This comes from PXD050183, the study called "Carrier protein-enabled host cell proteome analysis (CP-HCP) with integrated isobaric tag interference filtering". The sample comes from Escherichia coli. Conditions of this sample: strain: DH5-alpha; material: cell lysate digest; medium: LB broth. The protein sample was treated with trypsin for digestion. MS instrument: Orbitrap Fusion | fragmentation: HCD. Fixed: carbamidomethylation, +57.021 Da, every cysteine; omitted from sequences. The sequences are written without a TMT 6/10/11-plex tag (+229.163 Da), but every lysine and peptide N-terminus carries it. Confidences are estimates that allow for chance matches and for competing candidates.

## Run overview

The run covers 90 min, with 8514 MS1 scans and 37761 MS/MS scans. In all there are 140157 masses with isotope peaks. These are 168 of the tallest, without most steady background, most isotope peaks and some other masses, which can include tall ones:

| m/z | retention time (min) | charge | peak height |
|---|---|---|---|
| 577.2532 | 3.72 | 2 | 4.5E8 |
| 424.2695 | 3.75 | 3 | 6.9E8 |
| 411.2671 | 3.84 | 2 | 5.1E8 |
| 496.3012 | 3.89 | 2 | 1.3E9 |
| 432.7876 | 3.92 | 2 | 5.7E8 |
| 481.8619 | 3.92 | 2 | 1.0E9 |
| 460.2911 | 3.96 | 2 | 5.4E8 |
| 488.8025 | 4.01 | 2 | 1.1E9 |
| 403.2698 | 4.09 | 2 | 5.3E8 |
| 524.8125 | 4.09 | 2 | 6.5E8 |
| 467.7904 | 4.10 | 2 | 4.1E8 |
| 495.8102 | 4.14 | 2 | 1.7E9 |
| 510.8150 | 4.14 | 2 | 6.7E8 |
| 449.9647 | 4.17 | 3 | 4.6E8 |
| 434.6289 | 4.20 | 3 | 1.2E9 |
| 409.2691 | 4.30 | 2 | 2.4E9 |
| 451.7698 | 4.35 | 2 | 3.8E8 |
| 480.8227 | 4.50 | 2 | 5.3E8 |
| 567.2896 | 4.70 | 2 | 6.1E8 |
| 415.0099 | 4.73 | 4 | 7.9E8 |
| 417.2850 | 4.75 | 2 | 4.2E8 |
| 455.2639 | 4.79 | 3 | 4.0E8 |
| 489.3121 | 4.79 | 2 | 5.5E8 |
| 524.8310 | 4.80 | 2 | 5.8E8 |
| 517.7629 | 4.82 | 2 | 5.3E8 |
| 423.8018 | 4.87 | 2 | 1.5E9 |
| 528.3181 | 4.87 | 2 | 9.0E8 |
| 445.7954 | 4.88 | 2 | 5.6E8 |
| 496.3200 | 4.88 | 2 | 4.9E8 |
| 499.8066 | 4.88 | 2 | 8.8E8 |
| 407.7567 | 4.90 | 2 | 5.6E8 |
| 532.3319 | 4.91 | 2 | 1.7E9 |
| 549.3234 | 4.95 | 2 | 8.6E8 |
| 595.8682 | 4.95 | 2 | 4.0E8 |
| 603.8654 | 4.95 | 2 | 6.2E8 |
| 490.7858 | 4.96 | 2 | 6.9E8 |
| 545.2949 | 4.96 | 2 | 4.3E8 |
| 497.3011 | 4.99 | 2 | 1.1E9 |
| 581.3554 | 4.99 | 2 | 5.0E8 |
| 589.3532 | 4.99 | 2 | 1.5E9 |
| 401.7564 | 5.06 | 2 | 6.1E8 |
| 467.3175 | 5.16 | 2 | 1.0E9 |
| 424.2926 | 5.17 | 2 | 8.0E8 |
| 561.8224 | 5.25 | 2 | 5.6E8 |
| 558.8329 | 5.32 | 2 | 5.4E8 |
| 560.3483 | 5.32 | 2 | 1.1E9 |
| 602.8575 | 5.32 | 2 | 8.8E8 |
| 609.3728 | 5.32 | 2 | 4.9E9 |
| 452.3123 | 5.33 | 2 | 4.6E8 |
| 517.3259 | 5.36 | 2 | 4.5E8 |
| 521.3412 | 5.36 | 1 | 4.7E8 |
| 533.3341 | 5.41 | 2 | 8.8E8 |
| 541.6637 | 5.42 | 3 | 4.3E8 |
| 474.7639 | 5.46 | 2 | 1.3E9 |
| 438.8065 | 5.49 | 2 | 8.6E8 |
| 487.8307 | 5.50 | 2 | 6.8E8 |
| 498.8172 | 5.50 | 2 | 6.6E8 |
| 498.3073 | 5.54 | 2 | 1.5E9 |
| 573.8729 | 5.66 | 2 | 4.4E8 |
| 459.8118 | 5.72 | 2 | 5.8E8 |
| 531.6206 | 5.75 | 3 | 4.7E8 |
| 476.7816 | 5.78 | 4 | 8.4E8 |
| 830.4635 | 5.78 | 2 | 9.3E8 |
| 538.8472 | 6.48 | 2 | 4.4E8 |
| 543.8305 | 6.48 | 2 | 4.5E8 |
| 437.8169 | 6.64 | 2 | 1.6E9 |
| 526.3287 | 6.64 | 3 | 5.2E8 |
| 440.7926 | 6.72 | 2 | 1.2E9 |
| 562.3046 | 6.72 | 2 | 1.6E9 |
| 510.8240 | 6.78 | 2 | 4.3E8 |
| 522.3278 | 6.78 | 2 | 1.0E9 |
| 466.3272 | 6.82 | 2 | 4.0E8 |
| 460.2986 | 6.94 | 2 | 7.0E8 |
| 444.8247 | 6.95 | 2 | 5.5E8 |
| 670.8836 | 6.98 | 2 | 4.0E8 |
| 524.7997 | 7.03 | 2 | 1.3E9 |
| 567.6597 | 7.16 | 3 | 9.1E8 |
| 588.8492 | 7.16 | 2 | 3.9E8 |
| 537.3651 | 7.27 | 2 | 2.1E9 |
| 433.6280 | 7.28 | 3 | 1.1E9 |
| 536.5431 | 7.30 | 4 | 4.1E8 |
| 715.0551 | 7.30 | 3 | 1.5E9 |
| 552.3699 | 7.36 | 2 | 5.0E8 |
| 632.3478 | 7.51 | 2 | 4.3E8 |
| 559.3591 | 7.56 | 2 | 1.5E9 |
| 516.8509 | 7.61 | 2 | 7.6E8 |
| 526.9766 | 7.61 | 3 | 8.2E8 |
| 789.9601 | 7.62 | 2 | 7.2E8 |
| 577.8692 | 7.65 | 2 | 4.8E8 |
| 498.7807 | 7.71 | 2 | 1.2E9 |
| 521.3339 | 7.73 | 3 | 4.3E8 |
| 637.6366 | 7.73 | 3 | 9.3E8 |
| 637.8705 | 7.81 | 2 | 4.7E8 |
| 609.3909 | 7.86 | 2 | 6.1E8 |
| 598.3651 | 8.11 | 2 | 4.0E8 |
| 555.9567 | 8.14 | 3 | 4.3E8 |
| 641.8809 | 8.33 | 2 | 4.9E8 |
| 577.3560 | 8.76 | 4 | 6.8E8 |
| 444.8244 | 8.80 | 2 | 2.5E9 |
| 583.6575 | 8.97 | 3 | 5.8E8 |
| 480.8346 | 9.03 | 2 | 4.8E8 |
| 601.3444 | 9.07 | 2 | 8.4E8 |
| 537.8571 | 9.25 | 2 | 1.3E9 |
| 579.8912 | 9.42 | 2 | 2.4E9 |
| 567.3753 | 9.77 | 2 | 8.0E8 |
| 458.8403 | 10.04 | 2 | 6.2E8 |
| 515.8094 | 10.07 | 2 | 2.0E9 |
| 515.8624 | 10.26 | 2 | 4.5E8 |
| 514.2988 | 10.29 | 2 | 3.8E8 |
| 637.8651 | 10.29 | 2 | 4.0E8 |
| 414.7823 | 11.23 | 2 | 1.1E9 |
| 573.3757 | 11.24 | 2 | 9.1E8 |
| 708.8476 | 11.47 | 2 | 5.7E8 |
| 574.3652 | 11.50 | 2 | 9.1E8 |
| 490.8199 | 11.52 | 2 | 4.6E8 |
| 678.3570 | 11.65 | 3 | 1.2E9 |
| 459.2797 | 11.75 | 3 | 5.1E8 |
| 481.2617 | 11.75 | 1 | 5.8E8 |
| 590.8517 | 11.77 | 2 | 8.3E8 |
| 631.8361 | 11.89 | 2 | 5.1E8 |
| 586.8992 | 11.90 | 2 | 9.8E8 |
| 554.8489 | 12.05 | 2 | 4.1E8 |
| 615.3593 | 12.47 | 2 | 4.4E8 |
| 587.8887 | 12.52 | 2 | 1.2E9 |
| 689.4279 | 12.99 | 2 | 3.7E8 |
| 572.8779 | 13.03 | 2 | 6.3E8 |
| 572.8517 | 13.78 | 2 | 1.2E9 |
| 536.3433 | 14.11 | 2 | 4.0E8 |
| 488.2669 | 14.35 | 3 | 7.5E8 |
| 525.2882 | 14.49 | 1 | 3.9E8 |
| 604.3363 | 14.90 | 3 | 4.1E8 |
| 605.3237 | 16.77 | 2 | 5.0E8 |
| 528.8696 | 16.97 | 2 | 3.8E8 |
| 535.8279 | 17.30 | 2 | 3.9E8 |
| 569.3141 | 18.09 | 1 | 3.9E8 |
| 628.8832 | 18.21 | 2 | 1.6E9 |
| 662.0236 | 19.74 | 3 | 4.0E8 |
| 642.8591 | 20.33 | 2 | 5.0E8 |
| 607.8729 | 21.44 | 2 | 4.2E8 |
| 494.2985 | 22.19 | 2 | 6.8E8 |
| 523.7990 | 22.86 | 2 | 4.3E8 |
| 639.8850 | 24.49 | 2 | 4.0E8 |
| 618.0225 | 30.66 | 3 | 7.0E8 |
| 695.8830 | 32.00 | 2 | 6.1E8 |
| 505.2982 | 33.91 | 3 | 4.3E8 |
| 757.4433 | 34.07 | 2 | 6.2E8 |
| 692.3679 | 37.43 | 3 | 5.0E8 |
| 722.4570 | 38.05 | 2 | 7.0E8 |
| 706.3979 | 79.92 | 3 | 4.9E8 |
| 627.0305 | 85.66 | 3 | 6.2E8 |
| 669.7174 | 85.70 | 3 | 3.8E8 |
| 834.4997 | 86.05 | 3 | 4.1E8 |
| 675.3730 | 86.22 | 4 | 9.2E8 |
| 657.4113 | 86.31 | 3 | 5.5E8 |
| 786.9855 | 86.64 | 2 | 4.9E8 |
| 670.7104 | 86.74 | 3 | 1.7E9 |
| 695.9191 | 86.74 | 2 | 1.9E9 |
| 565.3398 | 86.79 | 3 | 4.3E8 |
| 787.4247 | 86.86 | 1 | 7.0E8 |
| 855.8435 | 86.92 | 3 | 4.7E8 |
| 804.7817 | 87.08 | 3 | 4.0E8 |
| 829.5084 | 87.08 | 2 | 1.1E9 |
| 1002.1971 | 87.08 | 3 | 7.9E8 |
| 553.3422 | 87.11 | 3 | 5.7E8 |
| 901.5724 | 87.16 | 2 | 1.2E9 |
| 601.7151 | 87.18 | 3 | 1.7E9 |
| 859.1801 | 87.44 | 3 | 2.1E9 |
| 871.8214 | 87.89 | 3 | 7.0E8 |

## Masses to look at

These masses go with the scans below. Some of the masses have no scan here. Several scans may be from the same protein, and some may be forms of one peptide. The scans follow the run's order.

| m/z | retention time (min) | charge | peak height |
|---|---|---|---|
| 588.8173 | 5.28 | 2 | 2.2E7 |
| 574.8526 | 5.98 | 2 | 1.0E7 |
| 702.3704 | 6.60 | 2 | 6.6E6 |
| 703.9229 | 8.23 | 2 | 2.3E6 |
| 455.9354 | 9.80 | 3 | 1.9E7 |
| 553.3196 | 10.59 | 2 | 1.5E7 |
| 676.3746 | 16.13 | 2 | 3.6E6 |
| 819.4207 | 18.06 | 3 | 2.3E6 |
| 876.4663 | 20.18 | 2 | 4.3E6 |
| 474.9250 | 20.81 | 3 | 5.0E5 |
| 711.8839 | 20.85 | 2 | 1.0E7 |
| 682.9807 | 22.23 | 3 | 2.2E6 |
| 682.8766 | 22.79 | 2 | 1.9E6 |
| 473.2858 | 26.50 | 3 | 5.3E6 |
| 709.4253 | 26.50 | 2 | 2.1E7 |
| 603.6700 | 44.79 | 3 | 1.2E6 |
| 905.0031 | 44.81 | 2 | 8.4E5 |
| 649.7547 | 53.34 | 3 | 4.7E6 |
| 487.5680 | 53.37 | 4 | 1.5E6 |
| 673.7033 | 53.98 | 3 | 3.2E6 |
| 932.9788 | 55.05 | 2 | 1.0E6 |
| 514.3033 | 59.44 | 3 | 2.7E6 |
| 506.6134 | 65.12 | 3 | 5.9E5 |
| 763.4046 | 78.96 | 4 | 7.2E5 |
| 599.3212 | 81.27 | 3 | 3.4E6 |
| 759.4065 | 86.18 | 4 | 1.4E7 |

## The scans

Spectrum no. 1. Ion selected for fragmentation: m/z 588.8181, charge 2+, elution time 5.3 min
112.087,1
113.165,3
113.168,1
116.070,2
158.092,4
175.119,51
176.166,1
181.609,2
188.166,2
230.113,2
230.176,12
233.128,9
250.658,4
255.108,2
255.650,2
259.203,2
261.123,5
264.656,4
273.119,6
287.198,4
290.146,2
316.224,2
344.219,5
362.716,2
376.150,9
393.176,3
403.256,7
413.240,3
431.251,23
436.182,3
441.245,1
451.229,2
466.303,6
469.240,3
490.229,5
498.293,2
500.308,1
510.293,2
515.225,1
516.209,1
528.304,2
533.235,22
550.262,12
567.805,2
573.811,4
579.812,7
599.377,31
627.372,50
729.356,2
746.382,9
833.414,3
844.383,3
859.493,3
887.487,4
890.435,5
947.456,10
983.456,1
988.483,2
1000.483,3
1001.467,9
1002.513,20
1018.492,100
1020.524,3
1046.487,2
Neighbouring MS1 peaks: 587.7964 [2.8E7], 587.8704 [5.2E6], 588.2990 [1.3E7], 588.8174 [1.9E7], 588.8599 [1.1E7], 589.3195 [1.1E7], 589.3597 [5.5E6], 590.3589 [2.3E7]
Putative peptide: GGSPVPYDR 0.99
Peak annotations:
- 175.119: y1
- 290.146: y2
- 550.262: y4
- 746.382: y6
- 833.414: y7
- 890.435: y8
- 344.219: b2
- 431.251: b3
- 528.304: b4
- 627.372: b5
- 887.487: b7
- 1002.513: b8
- 158.092: y1-NH3
- 273.119: y2-NH3
- 436.182: y3-NH3
- 533.235: y4-NH3
- 729.356: y6-NH3
- 413.240: b3-H2O
- 510.293: b4-H2O
- 316.224: a2
- 403.256: a3
- 859.493: a7
- 579.812: precursor-H2O 2+
- 233.128: int PY-CO
- 261.123: int PY
- 376.150: int PYD
- 112.087: imm. R-NH3

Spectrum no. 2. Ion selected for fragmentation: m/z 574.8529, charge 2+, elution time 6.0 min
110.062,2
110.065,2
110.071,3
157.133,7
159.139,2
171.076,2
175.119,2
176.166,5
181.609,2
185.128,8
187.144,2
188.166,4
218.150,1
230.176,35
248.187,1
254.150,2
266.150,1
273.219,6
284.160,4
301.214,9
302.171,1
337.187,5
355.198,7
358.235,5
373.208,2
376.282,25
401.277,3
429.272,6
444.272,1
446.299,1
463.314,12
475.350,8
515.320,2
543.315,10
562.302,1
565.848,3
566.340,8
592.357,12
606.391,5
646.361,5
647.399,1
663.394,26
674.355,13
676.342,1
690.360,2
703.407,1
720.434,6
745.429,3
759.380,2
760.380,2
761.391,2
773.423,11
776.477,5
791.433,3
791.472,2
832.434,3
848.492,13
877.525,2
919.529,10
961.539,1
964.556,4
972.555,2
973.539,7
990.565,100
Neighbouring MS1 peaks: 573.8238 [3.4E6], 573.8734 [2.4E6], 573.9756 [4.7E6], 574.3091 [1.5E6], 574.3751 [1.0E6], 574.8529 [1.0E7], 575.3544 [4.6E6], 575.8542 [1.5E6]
Putative peptide: AGANMVK 0.99
Peak annotations:
- 376.282: y1
- 475.350: y2
- 606.391: y3
- 720.434: y4
- 791.472: y5
- 848.492: y6
- 301.214: b1
- 358.235: b2
- 429.272: b3
- 543.315: b4
- 674.355: b5
- 773.423: b6
- 703.407: y4-NH3
- 273.219: a1
- 401.277: a3
- 515.320: a4
- 646.361: a5
- 745.429: a6
- 565.848: precursor-H2O 2+
- 566.340: precursor-NH3 2+

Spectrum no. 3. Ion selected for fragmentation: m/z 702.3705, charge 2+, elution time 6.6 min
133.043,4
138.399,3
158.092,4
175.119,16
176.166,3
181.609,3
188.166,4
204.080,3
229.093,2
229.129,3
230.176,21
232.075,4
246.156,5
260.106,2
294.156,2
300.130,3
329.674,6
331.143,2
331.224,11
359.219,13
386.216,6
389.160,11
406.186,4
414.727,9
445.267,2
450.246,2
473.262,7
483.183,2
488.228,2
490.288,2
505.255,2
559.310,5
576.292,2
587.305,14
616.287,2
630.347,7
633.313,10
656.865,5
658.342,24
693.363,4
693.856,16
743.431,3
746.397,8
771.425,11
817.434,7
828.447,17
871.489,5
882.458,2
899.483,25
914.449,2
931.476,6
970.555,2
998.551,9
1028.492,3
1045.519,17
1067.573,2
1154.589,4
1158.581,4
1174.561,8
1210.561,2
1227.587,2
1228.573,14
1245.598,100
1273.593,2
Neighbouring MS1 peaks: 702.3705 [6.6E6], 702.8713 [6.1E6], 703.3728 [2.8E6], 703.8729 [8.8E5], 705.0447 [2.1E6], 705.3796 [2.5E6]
Putative peptide: ENNALGAVCAR 0.99
Peak annotations:
- 175.119: y1
- 246.156: y2
- 406.186: y3
- 505.255: y4
- 576.292: y5
- 633.313: y6
- 746.397: y7
- 817.434: y8
- 931.476: y9
- 1045.519: y10
- 587.305: b3
- 658.342: b4
- 771.425: b5
- 828.447: b6
- 899.483: b7
- 998.551: b8
- 1158.581: b9
- 158.092: y1-NH3
- 229.129: y2-NH3
- 389.160: y3-NH3
- 488.228: y4-NH3
- 616.287: y6-NH3
- 914.449: y9-NH3
- 1028.492: y10-NH3
- 882.458: b7-NH3
- 871.489: a7
- 970.555: a8
- 693.363: precursor-H2O 2+
- 693.856: precursor-NH3 2+
- 204.080: int CA-CO
- 229.093: int NN
- 232.075: int CA
- 260.106: int VC
- 300.130: int NNA
- 331.143: int AVC
- 133.043: imm. C(cam)

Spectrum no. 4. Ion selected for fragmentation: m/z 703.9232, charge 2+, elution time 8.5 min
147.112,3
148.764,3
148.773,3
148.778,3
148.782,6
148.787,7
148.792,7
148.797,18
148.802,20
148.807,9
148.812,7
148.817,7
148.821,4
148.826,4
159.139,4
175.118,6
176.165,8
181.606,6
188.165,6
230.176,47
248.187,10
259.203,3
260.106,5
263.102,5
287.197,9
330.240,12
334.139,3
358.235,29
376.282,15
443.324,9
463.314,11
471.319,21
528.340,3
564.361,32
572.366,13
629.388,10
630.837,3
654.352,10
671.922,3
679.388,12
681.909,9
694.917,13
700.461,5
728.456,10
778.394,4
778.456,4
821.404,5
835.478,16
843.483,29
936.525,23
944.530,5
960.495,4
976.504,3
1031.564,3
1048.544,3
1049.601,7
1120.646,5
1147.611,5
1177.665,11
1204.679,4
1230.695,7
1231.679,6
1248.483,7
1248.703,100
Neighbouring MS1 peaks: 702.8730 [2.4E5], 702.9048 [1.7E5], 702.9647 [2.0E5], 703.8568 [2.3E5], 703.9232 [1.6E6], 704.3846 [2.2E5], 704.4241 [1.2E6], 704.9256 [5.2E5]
Putative peptide: GAITGVDTSK 0.99
Peak annotations:
- 376.282: y1
- 463.314: y2
- 564.361: y3
- 679.388: y4
- 778.456: y5
- 835.478: y6
- 936.525: y7
- 1049.601: y8
- 1120.646: y9
- 287.197: b1
- 358.235: b2
- 471.319: b3
- 572.366: b4
- 629.388: b5
- 728.456: b6
- 843.483: b7
- 944.530: b8
- 1031.564: b9
- 259.203: a1
- 330.240: a2
- 443.324: a3
- 700.461: a6
- 694.917: precursor-H2O 2+

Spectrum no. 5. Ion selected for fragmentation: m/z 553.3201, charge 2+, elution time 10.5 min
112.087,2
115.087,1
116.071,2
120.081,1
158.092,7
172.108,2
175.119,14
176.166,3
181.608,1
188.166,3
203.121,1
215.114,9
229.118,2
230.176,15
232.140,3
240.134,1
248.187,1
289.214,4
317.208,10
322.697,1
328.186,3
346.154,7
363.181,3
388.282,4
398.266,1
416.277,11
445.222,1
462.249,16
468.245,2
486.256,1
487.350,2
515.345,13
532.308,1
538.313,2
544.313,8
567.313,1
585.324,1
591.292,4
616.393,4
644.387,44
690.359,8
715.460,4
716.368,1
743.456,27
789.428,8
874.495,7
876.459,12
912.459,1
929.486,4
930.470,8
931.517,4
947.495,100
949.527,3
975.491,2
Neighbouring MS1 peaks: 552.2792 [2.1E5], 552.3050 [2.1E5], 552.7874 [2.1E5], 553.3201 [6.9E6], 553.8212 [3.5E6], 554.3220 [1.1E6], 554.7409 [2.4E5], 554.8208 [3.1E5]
Putative peptide: SVVEVMGR 0.99
Peak annotations:
- 175.119: y1
- 232.140: y2
- 363.181: y3
- 462.249: y4
- 591.292: y5
- 690.359: y6
- 789.428: y7
- 317.208: b1
- 416.277: b2
- 515.345: b3
- 644.387: b4
- 743.456: b5
- 874.495: b6
- 931.517: b7
- 158.092: y1-NH3
- 215.114: y2-NH3
- 346.154: y3-NH3
- 445.222: y4-NH3
- 398.266: b2-H2O
- 388.282: a2
- 487.350: a3
- 616.393: a4
- 715.460: a5
- 544.313: precursor-H2O 2+
- 229.118: int VE
- 328.186: int VVE
- 112.087: imm. R-NH3

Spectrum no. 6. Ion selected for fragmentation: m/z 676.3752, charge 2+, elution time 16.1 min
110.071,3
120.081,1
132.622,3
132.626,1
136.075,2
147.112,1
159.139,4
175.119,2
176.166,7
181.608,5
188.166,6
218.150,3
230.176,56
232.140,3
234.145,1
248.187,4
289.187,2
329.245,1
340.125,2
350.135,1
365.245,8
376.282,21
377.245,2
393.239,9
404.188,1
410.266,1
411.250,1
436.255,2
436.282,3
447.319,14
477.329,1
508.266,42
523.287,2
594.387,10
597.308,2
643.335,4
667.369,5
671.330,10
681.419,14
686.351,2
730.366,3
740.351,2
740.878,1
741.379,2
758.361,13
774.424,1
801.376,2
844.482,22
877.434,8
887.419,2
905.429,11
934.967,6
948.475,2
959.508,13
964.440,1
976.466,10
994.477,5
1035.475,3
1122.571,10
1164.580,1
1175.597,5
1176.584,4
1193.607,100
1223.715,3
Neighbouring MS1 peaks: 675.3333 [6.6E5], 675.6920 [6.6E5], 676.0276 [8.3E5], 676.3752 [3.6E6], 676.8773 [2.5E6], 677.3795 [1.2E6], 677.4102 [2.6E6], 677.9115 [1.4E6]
Putative peptide: YDYSFAK 0.99
Peak annotations:
- 376.282: y1
- 447.319: y2
- 594.387: y3
- 681.419: y4
- 844.482: y5
- 959.508: y6
- 393.239: b1
- 508.266: b2
- 671.330: b3
- 758.361: b4
- 905.429: b5
- 976.466: b6
- 740.351: b4-H2O
- 887.419: b5-H2O
- 365.245: a1
- 643.335: a3
- 730.366: a4
- 877.434: a5
- 948.475: a6
- 667.369: precursor-H2O 2+
- 120.081: imm. F
- 136.075: imm. Y

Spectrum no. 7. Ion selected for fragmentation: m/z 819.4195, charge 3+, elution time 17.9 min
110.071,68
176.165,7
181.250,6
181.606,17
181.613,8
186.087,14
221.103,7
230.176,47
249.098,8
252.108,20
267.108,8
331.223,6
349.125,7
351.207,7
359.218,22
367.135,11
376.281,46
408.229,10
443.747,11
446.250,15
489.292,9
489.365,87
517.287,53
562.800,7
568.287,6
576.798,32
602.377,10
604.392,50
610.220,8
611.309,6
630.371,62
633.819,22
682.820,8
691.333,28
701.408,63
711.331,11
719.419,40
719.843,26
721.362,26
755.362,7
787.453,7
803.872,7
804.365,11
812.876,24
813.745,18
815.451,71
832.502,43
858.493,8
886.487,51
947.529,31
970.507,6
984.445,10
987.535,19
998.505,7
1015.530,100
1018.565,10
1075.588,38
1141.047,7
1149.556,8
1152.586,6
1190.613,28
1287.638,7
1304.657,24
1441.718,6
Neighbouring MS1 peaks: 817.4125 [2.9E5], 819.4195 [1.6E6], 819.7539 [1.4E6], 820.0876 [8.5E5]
Putative peptide: no peptide assigned

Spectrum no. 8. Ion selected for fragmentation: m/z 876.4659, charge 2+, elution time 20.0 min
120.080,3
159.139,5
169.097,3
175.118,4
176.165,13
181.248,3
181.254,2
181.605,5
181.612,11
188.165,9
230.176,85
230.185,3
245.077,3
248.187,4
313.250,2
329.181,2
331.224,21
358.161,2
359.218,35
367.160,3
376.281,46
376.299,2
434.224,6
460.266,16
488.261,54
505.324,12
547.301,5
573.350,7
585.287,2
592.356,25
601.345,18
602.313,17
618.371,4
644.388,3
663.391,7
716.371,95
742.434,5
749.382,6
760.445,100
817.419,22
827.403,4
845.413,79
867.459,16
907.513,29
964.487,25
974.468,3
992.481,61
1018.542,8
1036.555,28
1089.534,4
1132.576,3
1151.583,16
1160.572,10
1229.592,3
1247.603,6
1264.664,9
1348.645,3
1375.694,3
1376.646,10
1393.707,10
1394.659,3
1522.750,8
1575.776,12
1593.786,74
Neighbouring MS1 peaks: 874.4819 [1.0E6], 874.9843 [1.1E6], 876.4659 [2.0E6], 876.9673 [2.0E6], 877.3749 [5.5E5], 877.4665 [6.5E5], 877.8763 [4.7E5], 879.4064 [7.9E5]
Putative peptide: EELDEFPASEK 0.99
Peak annotations:
- 376.281: y1
- 505.324: y2
- 592.356: y3
- 663.391: y4
- 760.445: y5
- 907.513: y6
- 1036.555: y7
- 1151.583: y8
- 1264.664: y9
- 1393.707: y10
- 359.218: b1
- 488.261: b2
- 601.345: b3
- 716.371: b4
- 845.413: b5
- 992.481: b6
- 1089.534: b7
- 1160.572: b8
- 1247.603: b9
- 1376.646: b10
- 742.434: y5-H2O
- 1018.542: y7-H2O
- 1375.694: y10-H2O
- 827.403: b5-H2O
- 974.468: b6-H2O
- 1229.592: b9-H2O
- 331.224: a1
- 460.266: a2
- 573.350: a3
- 817.419: a5
- 964.487: a6
- 1132.576: a8
- 1348.645: a10
- 867.459: precursor-H2O 2+
- 169.097: int PA
- 245.077: int DE
- 358.161: int ELD
- 120.080: imm. F

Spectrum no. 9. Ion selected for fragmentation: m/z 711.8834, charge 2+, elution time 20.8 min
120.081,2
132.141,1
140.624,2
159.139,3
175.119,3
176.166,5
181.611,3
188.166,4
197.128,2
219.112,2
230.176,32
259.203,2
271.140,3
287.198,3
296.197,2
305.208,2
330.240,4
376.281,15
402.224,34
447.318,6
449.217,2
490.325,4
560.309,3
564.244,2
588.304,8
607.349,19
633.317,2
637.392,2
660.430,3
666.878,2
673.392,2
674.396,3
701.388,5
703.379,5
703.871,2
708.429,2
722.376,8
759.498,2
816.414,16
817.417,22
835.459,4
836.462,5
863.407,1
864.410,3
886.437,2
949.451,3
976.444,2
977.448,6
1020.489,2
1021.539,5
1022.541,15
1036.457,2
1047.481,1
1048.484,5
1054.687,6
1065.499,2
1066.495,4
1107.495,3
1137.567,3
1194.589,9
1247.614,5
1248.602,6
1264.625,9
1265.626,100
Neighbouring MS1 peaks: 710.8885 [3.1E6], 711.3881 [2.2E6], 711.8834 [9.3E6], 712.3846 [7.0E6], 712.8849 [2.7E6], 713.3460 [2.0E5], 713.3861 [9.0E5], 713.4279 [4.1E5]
Putative peptide: GDWLDCAK 0.99
Peak annotations:
- 376.281: y1
- 447.318: y2
- 607.349: y3
- 722.376: y4
- 835.459: y5
- 1021.539: y6
- 287.198: b1
- 402.224: b2
- 588.304: b3
- 701.388: b4
- 816.414: b5
- 976.444: b6
- 1047.481: b7
- 259.203: a1
- 560.309: a3
- 673.392: a4
- 703.379: precursor-NH3 2+

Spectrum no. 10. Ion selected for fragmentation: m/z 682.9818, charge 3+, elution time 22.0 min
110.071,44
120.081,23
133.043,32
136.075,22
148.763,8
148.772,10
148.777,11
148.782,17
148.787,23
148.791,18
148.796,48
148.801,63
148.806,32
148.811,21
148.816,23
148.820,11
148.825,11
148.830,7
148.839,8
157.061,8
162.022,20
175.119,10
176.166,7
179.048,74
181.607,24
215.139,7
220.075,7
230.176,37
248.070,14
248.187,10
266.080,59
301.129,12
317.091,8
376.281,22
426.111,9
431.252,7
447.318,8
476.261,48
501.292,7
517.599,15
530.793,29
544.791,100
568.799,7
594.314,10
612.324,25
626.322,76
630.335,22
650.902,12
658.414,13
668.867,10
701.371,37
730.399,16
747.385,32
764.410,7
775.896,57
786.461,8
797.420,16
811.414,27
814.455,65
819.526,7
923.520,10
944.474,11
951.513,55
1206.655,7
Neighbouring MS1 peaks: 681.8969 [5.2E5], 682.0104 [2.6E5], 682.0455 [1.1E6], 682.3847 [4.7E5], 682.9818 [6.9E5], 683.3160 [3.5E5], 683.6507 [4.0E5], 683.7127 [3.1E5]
Putative peptide: EAAEAIHHYLEGACSC 0.99
Peak annotations:
- 179.048: y1
- 266.080: y2
- 426.111: y3
- 501.292: b3
- 630.335: b4
- 701.371: b5
- 814.455: b6
- 951.513: b7
- 476.261: b7 2+
- 544.791: b8 2+
- 626.322: b9 2+
- 747.385: b11 2+
- 775.896: b12 2+
- 811.414: b13 2+
- 248.070: y2-H2O
- 612.324: b4-H2O
- 786.461: a6
- 923.520: a7
- 301.129: int HY
- 110.071: imm. H
- 133.043: imm. C(cam)
- 136.075: imm. Y

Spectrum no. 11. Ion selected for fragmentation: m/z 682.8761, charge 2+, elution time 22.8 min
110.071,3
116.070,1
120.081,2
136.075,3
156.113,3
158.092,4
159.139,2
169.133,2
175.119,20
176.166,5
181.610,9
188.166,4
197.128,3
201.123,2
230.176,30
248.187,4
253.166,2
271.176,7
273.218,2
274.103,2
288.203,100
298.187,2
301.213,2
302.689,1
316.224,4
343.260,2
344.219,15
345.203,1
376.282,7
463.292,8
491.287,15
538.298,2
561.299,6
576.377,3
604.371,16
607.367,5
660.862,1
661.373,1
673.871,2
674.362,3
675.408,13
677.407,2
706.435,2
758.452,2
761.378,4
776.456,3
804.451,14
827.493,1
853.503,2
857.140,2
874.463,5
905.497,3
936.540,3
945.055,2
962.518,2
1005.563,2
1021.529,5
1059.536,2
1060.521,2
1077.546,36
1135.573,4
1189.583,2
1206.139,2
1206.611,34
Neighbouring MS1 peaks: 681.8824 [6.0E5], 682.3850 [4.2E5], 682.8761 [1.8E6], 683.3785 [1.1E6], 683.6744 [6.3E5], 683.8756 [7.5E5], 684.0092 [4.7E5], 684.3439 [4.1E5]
Putative peptide: NFLAETGDIR 0.99
Peak annotations:
- 175.119: y1
- 288.203: y2
- 561.299: y5
- 761.378: y7
- 874.463: y8
- 1021.529: y9
- 344.219: b1
- 491.287: b2
- 604.371: b3
- 675.408: b4
- 804.451: b5
- 905.497: b6
- 962.518: b7
- 1077.546: b8
- 158.092: y1-NH3
- 271.176: y2-NH3
- 1059.536: b8-H2O
- 1060.521: b8-NH3
- 316.224: a1
- 463.292: a2
- 576.377: a3
- 776.456: a5
- 673.871: precursor-H2O 2+
- 674.362: precursor-NH3 2+
- 274.103: int TGD
- 120.081: imm. F

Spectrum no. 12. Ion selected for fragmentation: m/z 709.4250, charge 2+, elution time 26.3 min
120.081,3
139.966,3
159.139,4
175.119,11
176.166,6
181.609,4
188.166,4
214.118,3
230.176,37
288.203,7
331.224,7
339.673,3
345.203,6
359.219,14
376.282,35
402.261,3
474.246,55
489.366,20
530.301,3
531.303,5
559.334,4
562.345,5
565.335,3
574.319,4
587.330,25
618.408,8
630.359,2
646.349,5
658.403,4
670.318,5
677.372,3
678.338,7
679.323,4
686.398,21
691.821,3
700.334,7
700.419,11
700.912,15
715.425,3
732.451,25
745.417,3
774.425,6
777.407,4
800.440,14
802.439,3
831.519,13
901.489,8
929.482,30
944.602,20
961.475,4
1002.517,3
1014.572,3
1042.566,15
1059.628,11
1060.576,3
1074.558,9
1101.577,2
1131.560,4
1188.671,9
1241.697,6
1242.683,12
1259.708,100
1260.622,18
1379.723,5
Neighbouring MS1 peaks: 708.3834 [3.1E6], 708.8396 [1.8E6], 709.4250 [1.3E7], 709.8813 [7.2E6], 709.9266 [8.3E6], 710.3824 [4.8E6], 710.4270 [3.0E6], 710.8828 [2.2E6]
Putative peptide: EDLVNEIK 0.99
Peak annotations:
- 376.282: y1
- 489.366: y2
- 618.408: y3
- 732.451: y4
- 831.519: y5
- 944.602: y6
- 1059.628: y7
- 359.219: b1
- 474.246: b2
- 587.330: b3
- 686.398: b4
- 800.440: b5
- 929.482: b6
- 1042.566: b7
- 715.425: y4-NH3
- 331.224: a1
- 559.334: a3
- 658.403: a4
- 901.489: a6
- 1014.572: a7
- 700.419: precursor-H2O 2+
- 700.912: precursor-NH3 2+
- 214.118: int VN
Apparently also in the isolation window: SDVM[Oxidation]VVGFDGTPDGEK, 3+, precursor 709.70. Ions: b3 531.303, y3 562.345, y4 677.372, b4 678.338, y5 774.425, b5 777.407

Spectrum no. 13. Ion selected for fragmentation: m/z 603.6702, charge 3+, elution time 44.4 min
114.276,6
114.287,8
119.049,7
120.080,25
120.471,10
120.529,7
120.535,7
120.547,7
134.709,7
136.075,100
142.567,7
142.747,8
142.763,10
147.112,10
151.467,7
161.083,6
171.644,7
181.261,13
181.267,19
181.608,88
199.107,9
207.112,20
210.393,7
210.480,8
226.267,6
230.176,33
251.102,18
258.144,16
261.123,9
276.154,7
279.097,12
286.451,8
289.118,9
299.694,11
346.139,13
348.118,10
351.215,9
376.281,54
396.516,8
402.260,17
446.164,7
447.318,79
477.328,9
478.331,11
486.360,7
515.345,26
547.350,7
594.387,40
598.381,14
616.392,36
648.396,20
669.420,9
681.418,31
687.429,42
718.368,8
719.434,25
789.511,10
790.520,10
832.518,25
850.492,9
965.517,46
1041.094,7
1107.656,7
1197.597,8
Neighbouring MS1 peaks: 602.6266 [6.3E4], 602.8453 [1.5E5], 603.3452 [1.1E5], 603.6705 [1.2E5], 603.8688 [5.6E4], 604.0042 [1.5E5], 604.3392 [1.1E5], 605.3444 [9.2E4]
Compared with scan 6, the neutral mass is about 457.25 Da heavier. Shared peaks include scan 6's y1, y2, y3 and y4. Shifted by that mass: that scan's b1 to 850.492 (b6 here), b2 to 965.517 (b7 here).
Putative peptide: ATITAYDYSFAK 0.99
Peak annotations:
- 376.281: y1
- 447.318: y2
- 594.387: y3
- 681.418: y4
- 402.260: b2
- 515.345: b3
- 616.392: b4
- 687.429: b5
- 850.492: b6
- 965.517: b7
- 598.381: b4-H2O
- 669.420: b5-H2O
- 1197.597: b9-H2O
- 120.080: imm. F
- 136.075: imm. Y

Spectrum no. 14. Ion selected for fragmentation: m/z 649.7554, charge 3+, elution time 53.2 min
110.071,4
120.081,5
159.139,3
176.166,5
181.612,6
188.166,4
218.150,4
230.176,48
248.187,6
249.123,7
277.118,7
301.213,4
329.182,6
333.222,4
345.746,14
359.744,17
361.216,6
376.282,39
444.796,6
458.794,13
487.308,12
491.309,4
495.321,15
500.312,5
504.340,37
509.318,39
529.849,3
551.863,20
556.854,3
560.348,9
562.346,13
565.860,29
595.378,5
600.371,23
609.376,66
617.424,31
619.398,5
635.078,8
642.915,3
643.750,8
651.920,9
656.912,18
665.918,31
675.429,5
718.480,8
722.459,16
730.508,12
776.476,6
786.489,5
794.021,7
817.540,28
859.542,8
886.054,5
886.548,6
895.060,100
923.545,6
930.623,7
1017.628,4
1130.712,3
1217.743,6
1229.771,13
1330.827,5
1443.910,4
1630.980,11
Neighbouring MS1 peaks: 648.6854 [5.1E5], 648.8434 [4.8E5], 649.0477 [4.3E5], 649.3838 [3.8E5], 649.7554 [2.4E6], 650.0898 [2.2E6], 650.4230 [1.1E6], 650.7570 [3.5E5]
Putative peptide: MKPTTISLLQK 0.99
Peak annotations:
- 376.282: y1
- 504.340: y2
- 617.424: y3
- 730.508: y4
- 817.540: y5
- 930.623: y6
- 1229.771: y9
- 794.021: y10 2+
- 361.216: b1
- 718.480: b2
- 359.744: b2 2+
- 458.794: b4 2+
- 1017.628: b5
- 509.318: b5 2+
- 1130.712: b6
- 565.860: b6 2+
- 1217.743: b7
- 609.376: b7 2+
- 1330.827: b8
- 665.918: b8 2+
- 1443.910: b9
- 722.459: b9 2+
- 786.489: b10 2+
- 487.308: y2-NH3
- 500.312: b5-H2O 2+
- 556.854: b6-H2O 2+
- 600.371: b7-H2O 2+
- 656.912: b8-H2O 2+
- 333.222: a1
- 643.750: precursor-H2O 3+

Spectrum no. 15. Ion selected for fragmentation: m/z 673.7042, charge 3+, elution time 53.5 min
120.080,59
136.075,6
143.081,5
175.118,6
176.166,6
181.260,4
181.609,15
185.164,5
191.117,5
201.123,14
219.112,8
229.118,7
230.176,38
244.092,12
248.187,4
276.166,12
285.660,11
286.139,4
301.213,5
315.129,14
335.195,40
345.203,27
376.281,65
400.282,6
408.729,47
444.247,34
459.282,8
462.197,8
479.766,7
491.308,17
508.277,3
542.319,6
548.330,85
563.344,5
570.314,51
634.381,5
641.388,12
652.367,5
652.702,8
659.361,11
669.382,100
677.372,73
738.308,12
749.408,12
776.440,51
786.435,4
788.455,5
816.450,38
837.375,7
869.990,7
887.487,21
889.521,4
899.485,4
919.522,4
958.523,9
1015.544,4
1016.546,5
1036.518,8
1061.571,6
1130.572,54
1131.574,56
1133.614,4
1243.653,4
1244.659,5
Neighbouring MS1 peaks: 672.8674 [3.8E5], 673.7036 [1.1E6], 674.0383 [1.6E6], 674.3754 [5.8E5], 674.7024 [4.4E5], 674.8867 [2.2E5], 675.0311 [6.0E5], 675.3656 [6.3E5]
Putative peptide: DPQVFAAGDIVEGDK 0.99
Peak annotations:
- 376.281: y1
- 491.308: y2
- 548.330: y3
- 677.372: y4
- 776.440: y5
- 889.521: y6
- 1061.571: y8
- 345.203: b1
- 570.314: b3
- 669.382: b4
- 816.450: b5
- 887.487: b6
- 958.523: b7
- 1015.544: b8
- 1130.572: b9
- 1243.653: b10
- 659.361: y4-H2O
- 652.367: b4-NH3
- 542.319: a3
- 641.388: a4
- 788.455: a5
- 143.081: int AA
- 191.117: int FA-CO
- 201.123: int DI-CO
- 219.112: int FA
- 229.118: int DI
- 244.092: int AGD
- 286.139: int GDI
- 315.129: int AAGD
- 120.080: imm. F
- 1016.546: b8 M+1
- 1131.574: b9 M+1
- 1244.659: b10 M+1

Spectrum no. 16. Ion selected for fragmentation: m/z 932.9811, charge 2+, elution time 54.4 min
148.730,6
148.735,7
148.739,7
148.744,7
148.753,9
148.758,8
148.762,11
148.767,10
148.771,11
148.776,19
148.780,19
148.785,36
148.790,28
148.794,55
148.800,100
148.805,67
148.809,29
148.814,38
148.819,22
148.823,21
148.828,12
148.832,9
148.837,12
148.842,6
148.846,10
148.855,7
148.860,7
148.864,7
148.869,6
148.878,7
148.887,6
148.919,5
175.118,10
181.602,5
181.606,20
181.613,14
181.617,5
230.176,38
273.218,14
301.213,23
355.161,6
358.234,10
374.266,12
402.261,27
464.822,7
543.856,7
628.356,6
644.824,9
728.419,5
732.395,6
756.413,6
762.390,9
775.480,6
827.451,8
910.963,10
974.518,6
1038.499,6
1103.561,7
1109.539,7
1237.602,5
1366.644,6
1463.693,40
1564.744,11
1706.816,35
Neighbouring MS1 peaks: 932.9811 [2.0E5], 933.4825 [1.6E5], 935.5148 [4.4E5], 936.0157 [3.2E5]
Putative peptide: ATPEQAFENAATVMR 0.99
Peak annotations:
- 175.118: y1
- 762.390: y7
- 1038.499: y9
- 1109.539: y10
- 1237.602: y11
- 1366.644: y12
- 1463.693: y13
- 1564.744: y14
- 301.213: b1
- 402.261: b2
- 628.356: b4
- 756.413: b5
- 827.451: b6
- 974.518: b7
- 1103.561: b8
- 374.266: a2
- 728.419: a5

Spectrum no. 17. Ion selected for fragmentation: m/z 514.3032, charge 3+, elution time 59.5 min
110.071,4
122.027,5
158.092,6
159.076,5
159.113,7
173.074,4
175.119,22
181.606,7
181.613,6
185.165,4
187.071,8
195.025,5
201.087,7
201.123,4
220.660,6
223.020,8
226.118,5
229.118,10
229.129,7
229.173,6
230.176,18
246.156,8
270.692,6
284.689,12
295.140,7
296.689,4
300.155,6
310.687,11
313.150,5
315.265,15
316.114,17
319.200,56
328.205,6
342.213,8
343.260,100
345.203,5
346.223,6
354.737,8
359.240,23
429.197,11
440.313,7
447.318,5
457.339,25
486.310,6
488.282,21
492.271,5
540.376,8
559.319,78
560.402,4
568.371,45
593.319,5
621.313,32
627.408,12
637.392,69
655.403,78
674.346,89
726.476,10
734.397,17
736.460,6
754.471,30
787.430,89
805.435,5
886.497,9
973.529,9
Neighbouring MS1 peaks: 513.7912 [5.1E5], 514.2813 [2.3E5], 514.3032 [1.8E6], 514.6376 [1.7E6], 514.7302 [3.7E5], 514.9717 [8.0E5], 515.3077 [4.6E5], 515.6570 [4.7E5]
Putative peptide: LPQSVLDAEIAR 0.99
Peak annotations:
- 175.119: y1
- 246.156: y2
- 359.240: y3
- 488.282: y4
- 559.319: y5
- 674.346: y6
- 787.430: y7
- 886.497: y8
- 973.529: y9
- 655.403: b4
- 754.471: b5
- 158.092: y1-NH3
- 229.129: y2-NH3
- 342.213: y3-NH3
- 637.392: b4-H2O
- 736.460: b5-H2O
- 159.076: int DA-CO
- 187.071: int DA
- 201.087: int AE
- 201.123: int LD-CO
- 226.118: int PQ
- 229.118: int LD
- 295.140: int PQS-H2O
- 300.155: int LDA
- 313.150: int PQS
- 316.114: int DAE
- 429.197: int LDAE

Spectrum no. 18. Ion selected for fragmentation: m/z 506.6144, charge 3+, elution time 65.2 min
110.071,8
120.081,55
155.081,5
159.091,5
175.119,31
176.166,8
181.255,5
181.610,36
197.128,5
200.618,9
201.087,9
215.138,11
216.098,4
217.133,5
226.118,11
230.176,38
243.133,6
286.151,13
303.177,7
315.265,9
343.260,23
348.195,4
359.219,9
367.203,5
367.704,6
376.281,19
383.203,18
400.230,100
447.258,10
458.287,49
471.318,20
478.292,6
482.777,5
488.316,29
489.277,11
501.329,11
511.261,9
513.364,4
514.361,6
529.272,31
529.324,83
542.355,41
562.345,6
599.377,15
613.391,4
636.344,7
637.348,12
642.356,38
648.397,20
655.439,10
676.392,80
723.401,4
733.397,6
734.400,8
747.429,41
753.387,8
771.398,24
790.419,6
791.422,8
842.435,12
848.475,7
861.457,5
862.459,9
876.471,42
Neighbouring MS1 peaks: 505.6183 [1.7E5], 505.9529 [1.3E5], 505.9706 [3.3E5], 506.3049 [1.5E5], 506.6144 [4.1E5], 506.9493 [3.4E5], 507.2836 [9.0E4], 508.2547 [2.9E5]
Putative peptide: LDAFAELEPQR 0.99
Peak annotations:
- 175.119: y1
- 303.177: y2
- 400.230: y3
- 200.618: y3 2+
- 529.272: y4
- 642.356: y5
- 771.398: y6
- 842.435: y7
- 676.392: b4
- 747.429: b5
- 876.471: b6
- 286.151: y2-NH3
- 383.203: y3-NH3
- 511.261: y4-H2O
- 753.387: y6-H2O
- 848.475: a6
- 201.087: int AE
- 215.138: int EL-CO
- 226.118: int PQ
- 243.133: int EL
- 120.081: imm. F

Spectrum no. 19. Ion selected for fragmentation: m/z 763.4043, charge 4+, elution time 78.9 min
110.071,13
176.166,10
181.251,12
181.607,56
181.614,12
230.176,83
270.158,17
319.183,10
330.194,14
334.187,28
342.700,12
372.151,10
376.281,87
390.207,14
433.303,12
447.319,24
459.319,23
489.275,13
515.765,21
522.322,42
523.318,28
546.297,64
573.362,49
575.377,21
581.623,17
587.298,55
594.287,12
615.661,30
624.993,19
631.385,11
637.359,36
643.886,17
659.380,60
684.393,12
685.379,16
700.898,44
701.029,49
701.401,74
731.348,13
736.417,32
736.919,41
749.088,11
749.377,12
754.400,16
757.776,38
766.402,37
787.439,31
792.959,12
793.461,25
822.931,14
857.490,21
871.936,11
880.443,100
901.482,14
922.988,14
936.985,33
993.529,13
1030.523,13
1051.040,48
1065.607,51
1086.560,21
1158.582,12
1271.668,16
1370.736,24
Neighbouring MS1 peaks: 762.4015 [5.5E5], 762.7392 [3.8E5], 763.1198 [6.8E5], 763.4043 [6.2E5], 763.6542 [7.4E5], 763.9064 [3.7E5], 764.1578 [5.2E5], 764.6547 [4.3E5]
Putative peptide: CVGIQNEQLVHHDIIDAIENM[Oxidation]K 0.99
Peak annotations:
- 376.281: y1
- 523.318: y2
- 637.359: y3
- 319.183: y3 2+
- 766.402: y4
- 390.207: b1
- 489.275: b2
- 546.297: b3
- 659.380: b4
- 787.439: b5
- 901.482: b6
- 1030.523: b7
- 1158.582: b8
- 1271.668: b9
- 1370.736: b10
- 754.400: b11 2+
- 822.931: b12 2+
- 880.443: b13 2+
- 587.298: b13 3+
- 936.985: b14 2+
- 624.993: b14 3+
- 993.529: b15 2+
- 1051.040: b16 2+
- 701.029: b16 3+
- 1086.560: b17 2+
- 573.362: y3-CH4SO
- 749.377: y4-NH3
- 871.936: b13-NH3 2+
- 631.385: a4
- 372.151: int QNE
- 110.071: imm. H

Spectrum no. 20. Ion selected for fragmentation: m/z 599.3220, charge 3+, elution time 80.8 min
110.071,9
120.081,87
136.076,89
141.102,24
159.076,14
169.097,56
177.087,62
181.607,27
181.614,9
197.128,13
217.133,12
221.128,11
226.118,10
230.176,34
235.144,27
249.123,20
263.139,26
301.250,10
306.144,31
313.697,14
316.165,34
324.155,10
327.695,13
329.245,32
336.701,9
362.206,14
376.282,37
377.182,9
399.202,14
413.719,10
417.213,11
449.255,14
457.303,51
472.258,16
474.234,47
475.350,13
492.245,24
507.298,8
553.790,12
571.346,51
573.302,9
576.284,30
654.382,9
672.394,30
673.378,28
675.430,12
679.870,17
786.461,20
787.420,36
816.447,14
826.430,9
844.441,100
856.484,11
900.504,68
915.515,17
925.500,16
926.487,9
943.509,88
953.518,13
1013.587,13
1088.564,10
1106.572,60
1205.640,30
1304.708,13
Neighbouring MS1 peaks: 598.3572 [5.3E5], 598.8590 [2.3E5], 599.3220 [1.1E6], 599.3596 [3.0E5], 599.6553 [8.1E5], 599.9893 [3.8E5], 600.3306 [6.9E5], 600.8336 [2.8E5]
Putative peptide: none found

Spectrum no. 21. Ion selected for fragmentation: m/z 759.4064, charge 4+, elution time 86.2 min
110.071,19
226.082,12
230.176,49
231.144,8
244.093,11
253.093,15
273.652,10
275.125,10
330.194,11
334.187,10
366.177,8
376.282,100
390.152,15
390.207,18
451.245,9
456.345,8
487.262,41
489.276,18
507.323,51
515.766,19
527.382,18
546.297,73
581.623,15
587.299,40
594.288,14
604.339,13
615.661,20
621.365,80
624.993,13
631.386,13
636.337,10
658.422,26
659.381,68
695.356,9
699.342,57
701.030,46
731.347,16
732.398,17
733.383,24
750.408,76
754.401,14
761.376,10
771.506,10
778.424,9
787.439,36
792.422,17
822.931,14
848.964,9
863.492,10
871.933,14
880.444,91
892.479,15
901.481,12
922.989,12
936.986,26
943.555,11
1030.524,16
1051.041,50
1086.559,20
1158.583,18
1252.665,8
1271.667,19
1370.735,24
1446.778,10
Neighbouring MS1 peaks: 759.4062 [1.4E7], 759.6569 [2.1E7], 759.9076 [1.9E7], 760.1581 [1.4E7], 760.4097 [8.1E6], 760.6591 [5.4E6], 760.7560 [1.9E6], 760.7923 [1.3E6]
Against scan 19, the neutral mass is about 15.99 Da lighter. Recurring here: scan 19's b13 2+, b13 3+, b14 2+, b14 3+, b16 2+, b16 3+, b17 2+ and y1. Moved by the same mass: scan 19's y2 to 507.323, y3 to 621.365, y4 to 750.408.
Putative peptide: CVGIQNEQLVHHDIIDAIENMK 0.99
Peak annotations:
- 376.282: y1
- 507.323: y2
- 621.365: y3
- 750.408: y4
- 863.492: y5
- 390.207: b1
- 489.276: b2
- 546.297: b3
- 659.381: b4
- 787.439: b5
- 901.481: b6
- 1030.524: b7
- 1158.583: b8
- 1271.667: b9
- 1370.735: b10
- 754.401: b11 2+
- 822.931: b12 2+
- 880.444: b13 2+
- 587.299: b13 3+
- 936.986: b14 2+
- 624.993: b14 3+
- 1051.041: b16 2+
- 701.030: b16 3+
- 1086.559: b17 2+
- 604.339: y3-NH3
- 732.398: y4-H2O
- 733.383: y4-NH3
- 871.933: b13-NH3 2+
- 631.386: a4
- 226.082: int NE-H2O
- 244.093: int NE
- 253.093: int HD
- 275.125: int HH
- 366.177: int HDI
- 390.152: int HHD
- 110.071: imm. H

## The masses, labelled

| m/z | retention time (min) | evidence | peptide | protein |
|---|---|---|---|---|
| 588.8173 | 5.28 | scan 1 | GGSPVPYDR | pfkA |
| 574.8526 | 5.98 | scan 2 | AGANMVK | panB |
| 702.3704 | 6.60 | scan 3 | ENNALGAVCAR | preT |
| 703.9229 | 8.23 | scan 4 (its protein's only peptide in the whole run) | GAITGVDTSK | ydcL (rests on one peptide) |
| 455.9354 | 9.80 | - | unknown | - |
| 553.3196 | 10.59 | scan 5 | SVVEVMGR | pfkA |
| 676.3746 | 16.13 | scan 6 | YDYSFAK | panB |
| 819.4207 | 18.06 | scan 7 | unknown | - |
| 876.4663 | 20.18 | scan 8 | EELDEFPASEK | preT |
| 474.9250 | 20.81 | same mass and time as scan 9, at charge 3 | GDWLDCAK | pfkA |
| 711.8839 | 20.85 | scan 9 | GDWLDCAK | pfkA |
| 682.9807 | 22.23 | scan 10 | EAAEAIHHYLEGACSC | preT |
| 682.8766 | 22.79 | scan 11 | NFLAETGDIR | panB |
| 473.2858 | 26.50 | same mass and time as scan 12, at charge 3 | EDLVNEIK | pfkA |
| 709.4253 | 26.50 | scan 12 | EDLVNEIK | pfkA |
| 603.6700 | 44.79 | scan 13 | ATITAYDYSFAK | panB |
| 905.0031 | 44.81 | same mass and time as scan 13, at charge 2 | ATITAYDYSFAK | panB |
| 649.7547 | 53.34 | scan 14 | MKPTTISLLQK | panB |
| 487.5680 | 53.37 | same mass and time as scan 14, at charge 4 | MKPTTISLLQK | panB |
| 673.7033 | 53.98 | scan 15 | DPQVFAAGDIVEGDK | preT |
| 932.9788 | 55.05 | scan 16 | ATPEQAFENAATVMR | panB |
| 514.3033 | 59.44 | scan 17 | LPQSVLDAEIAR | preT |
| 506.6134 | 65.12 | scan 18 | LDAFAELEPQR | preT |
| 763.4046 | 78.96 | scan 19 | CVGIQNEQLVHHDIIDAIENM[Oxidation]K | pfkA |
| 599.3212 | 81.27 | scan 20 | unknown | - |
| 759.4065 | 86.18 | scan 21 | CVGIQNEQLVHHDIIDAIENMK | pfkA |

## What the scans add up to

- Scans 1, 5, 9, 12, 19 and 21: 5 peptides of ATP-dependent 6-phosphofructokinase isozyme 1 (pfkA, P0A797). These scans cover residues 165-172, 200-207, 254-262, 284-305 and 310-317 of its 320 residues.
- Scans 2, 6, 11, 13, 14 and 16: 6 peptides of 3-methyl-2-oxobutanoate hydroxymethyltransferase (panB, P31057). These scans cover residues 1-11, 20-31, 91-112 and 232-241 of its 264 residues.
- Scans 3, 8, 10, 15, 17 and 18: 6 peptides of NAD-dependent dihydropyrimidine dehydrogenase subunit PreT (preT, P76440). These scans cover residues 65-75, 172-183, 286-296, 350-360, 372-386 and 397-412 of its 412 residues.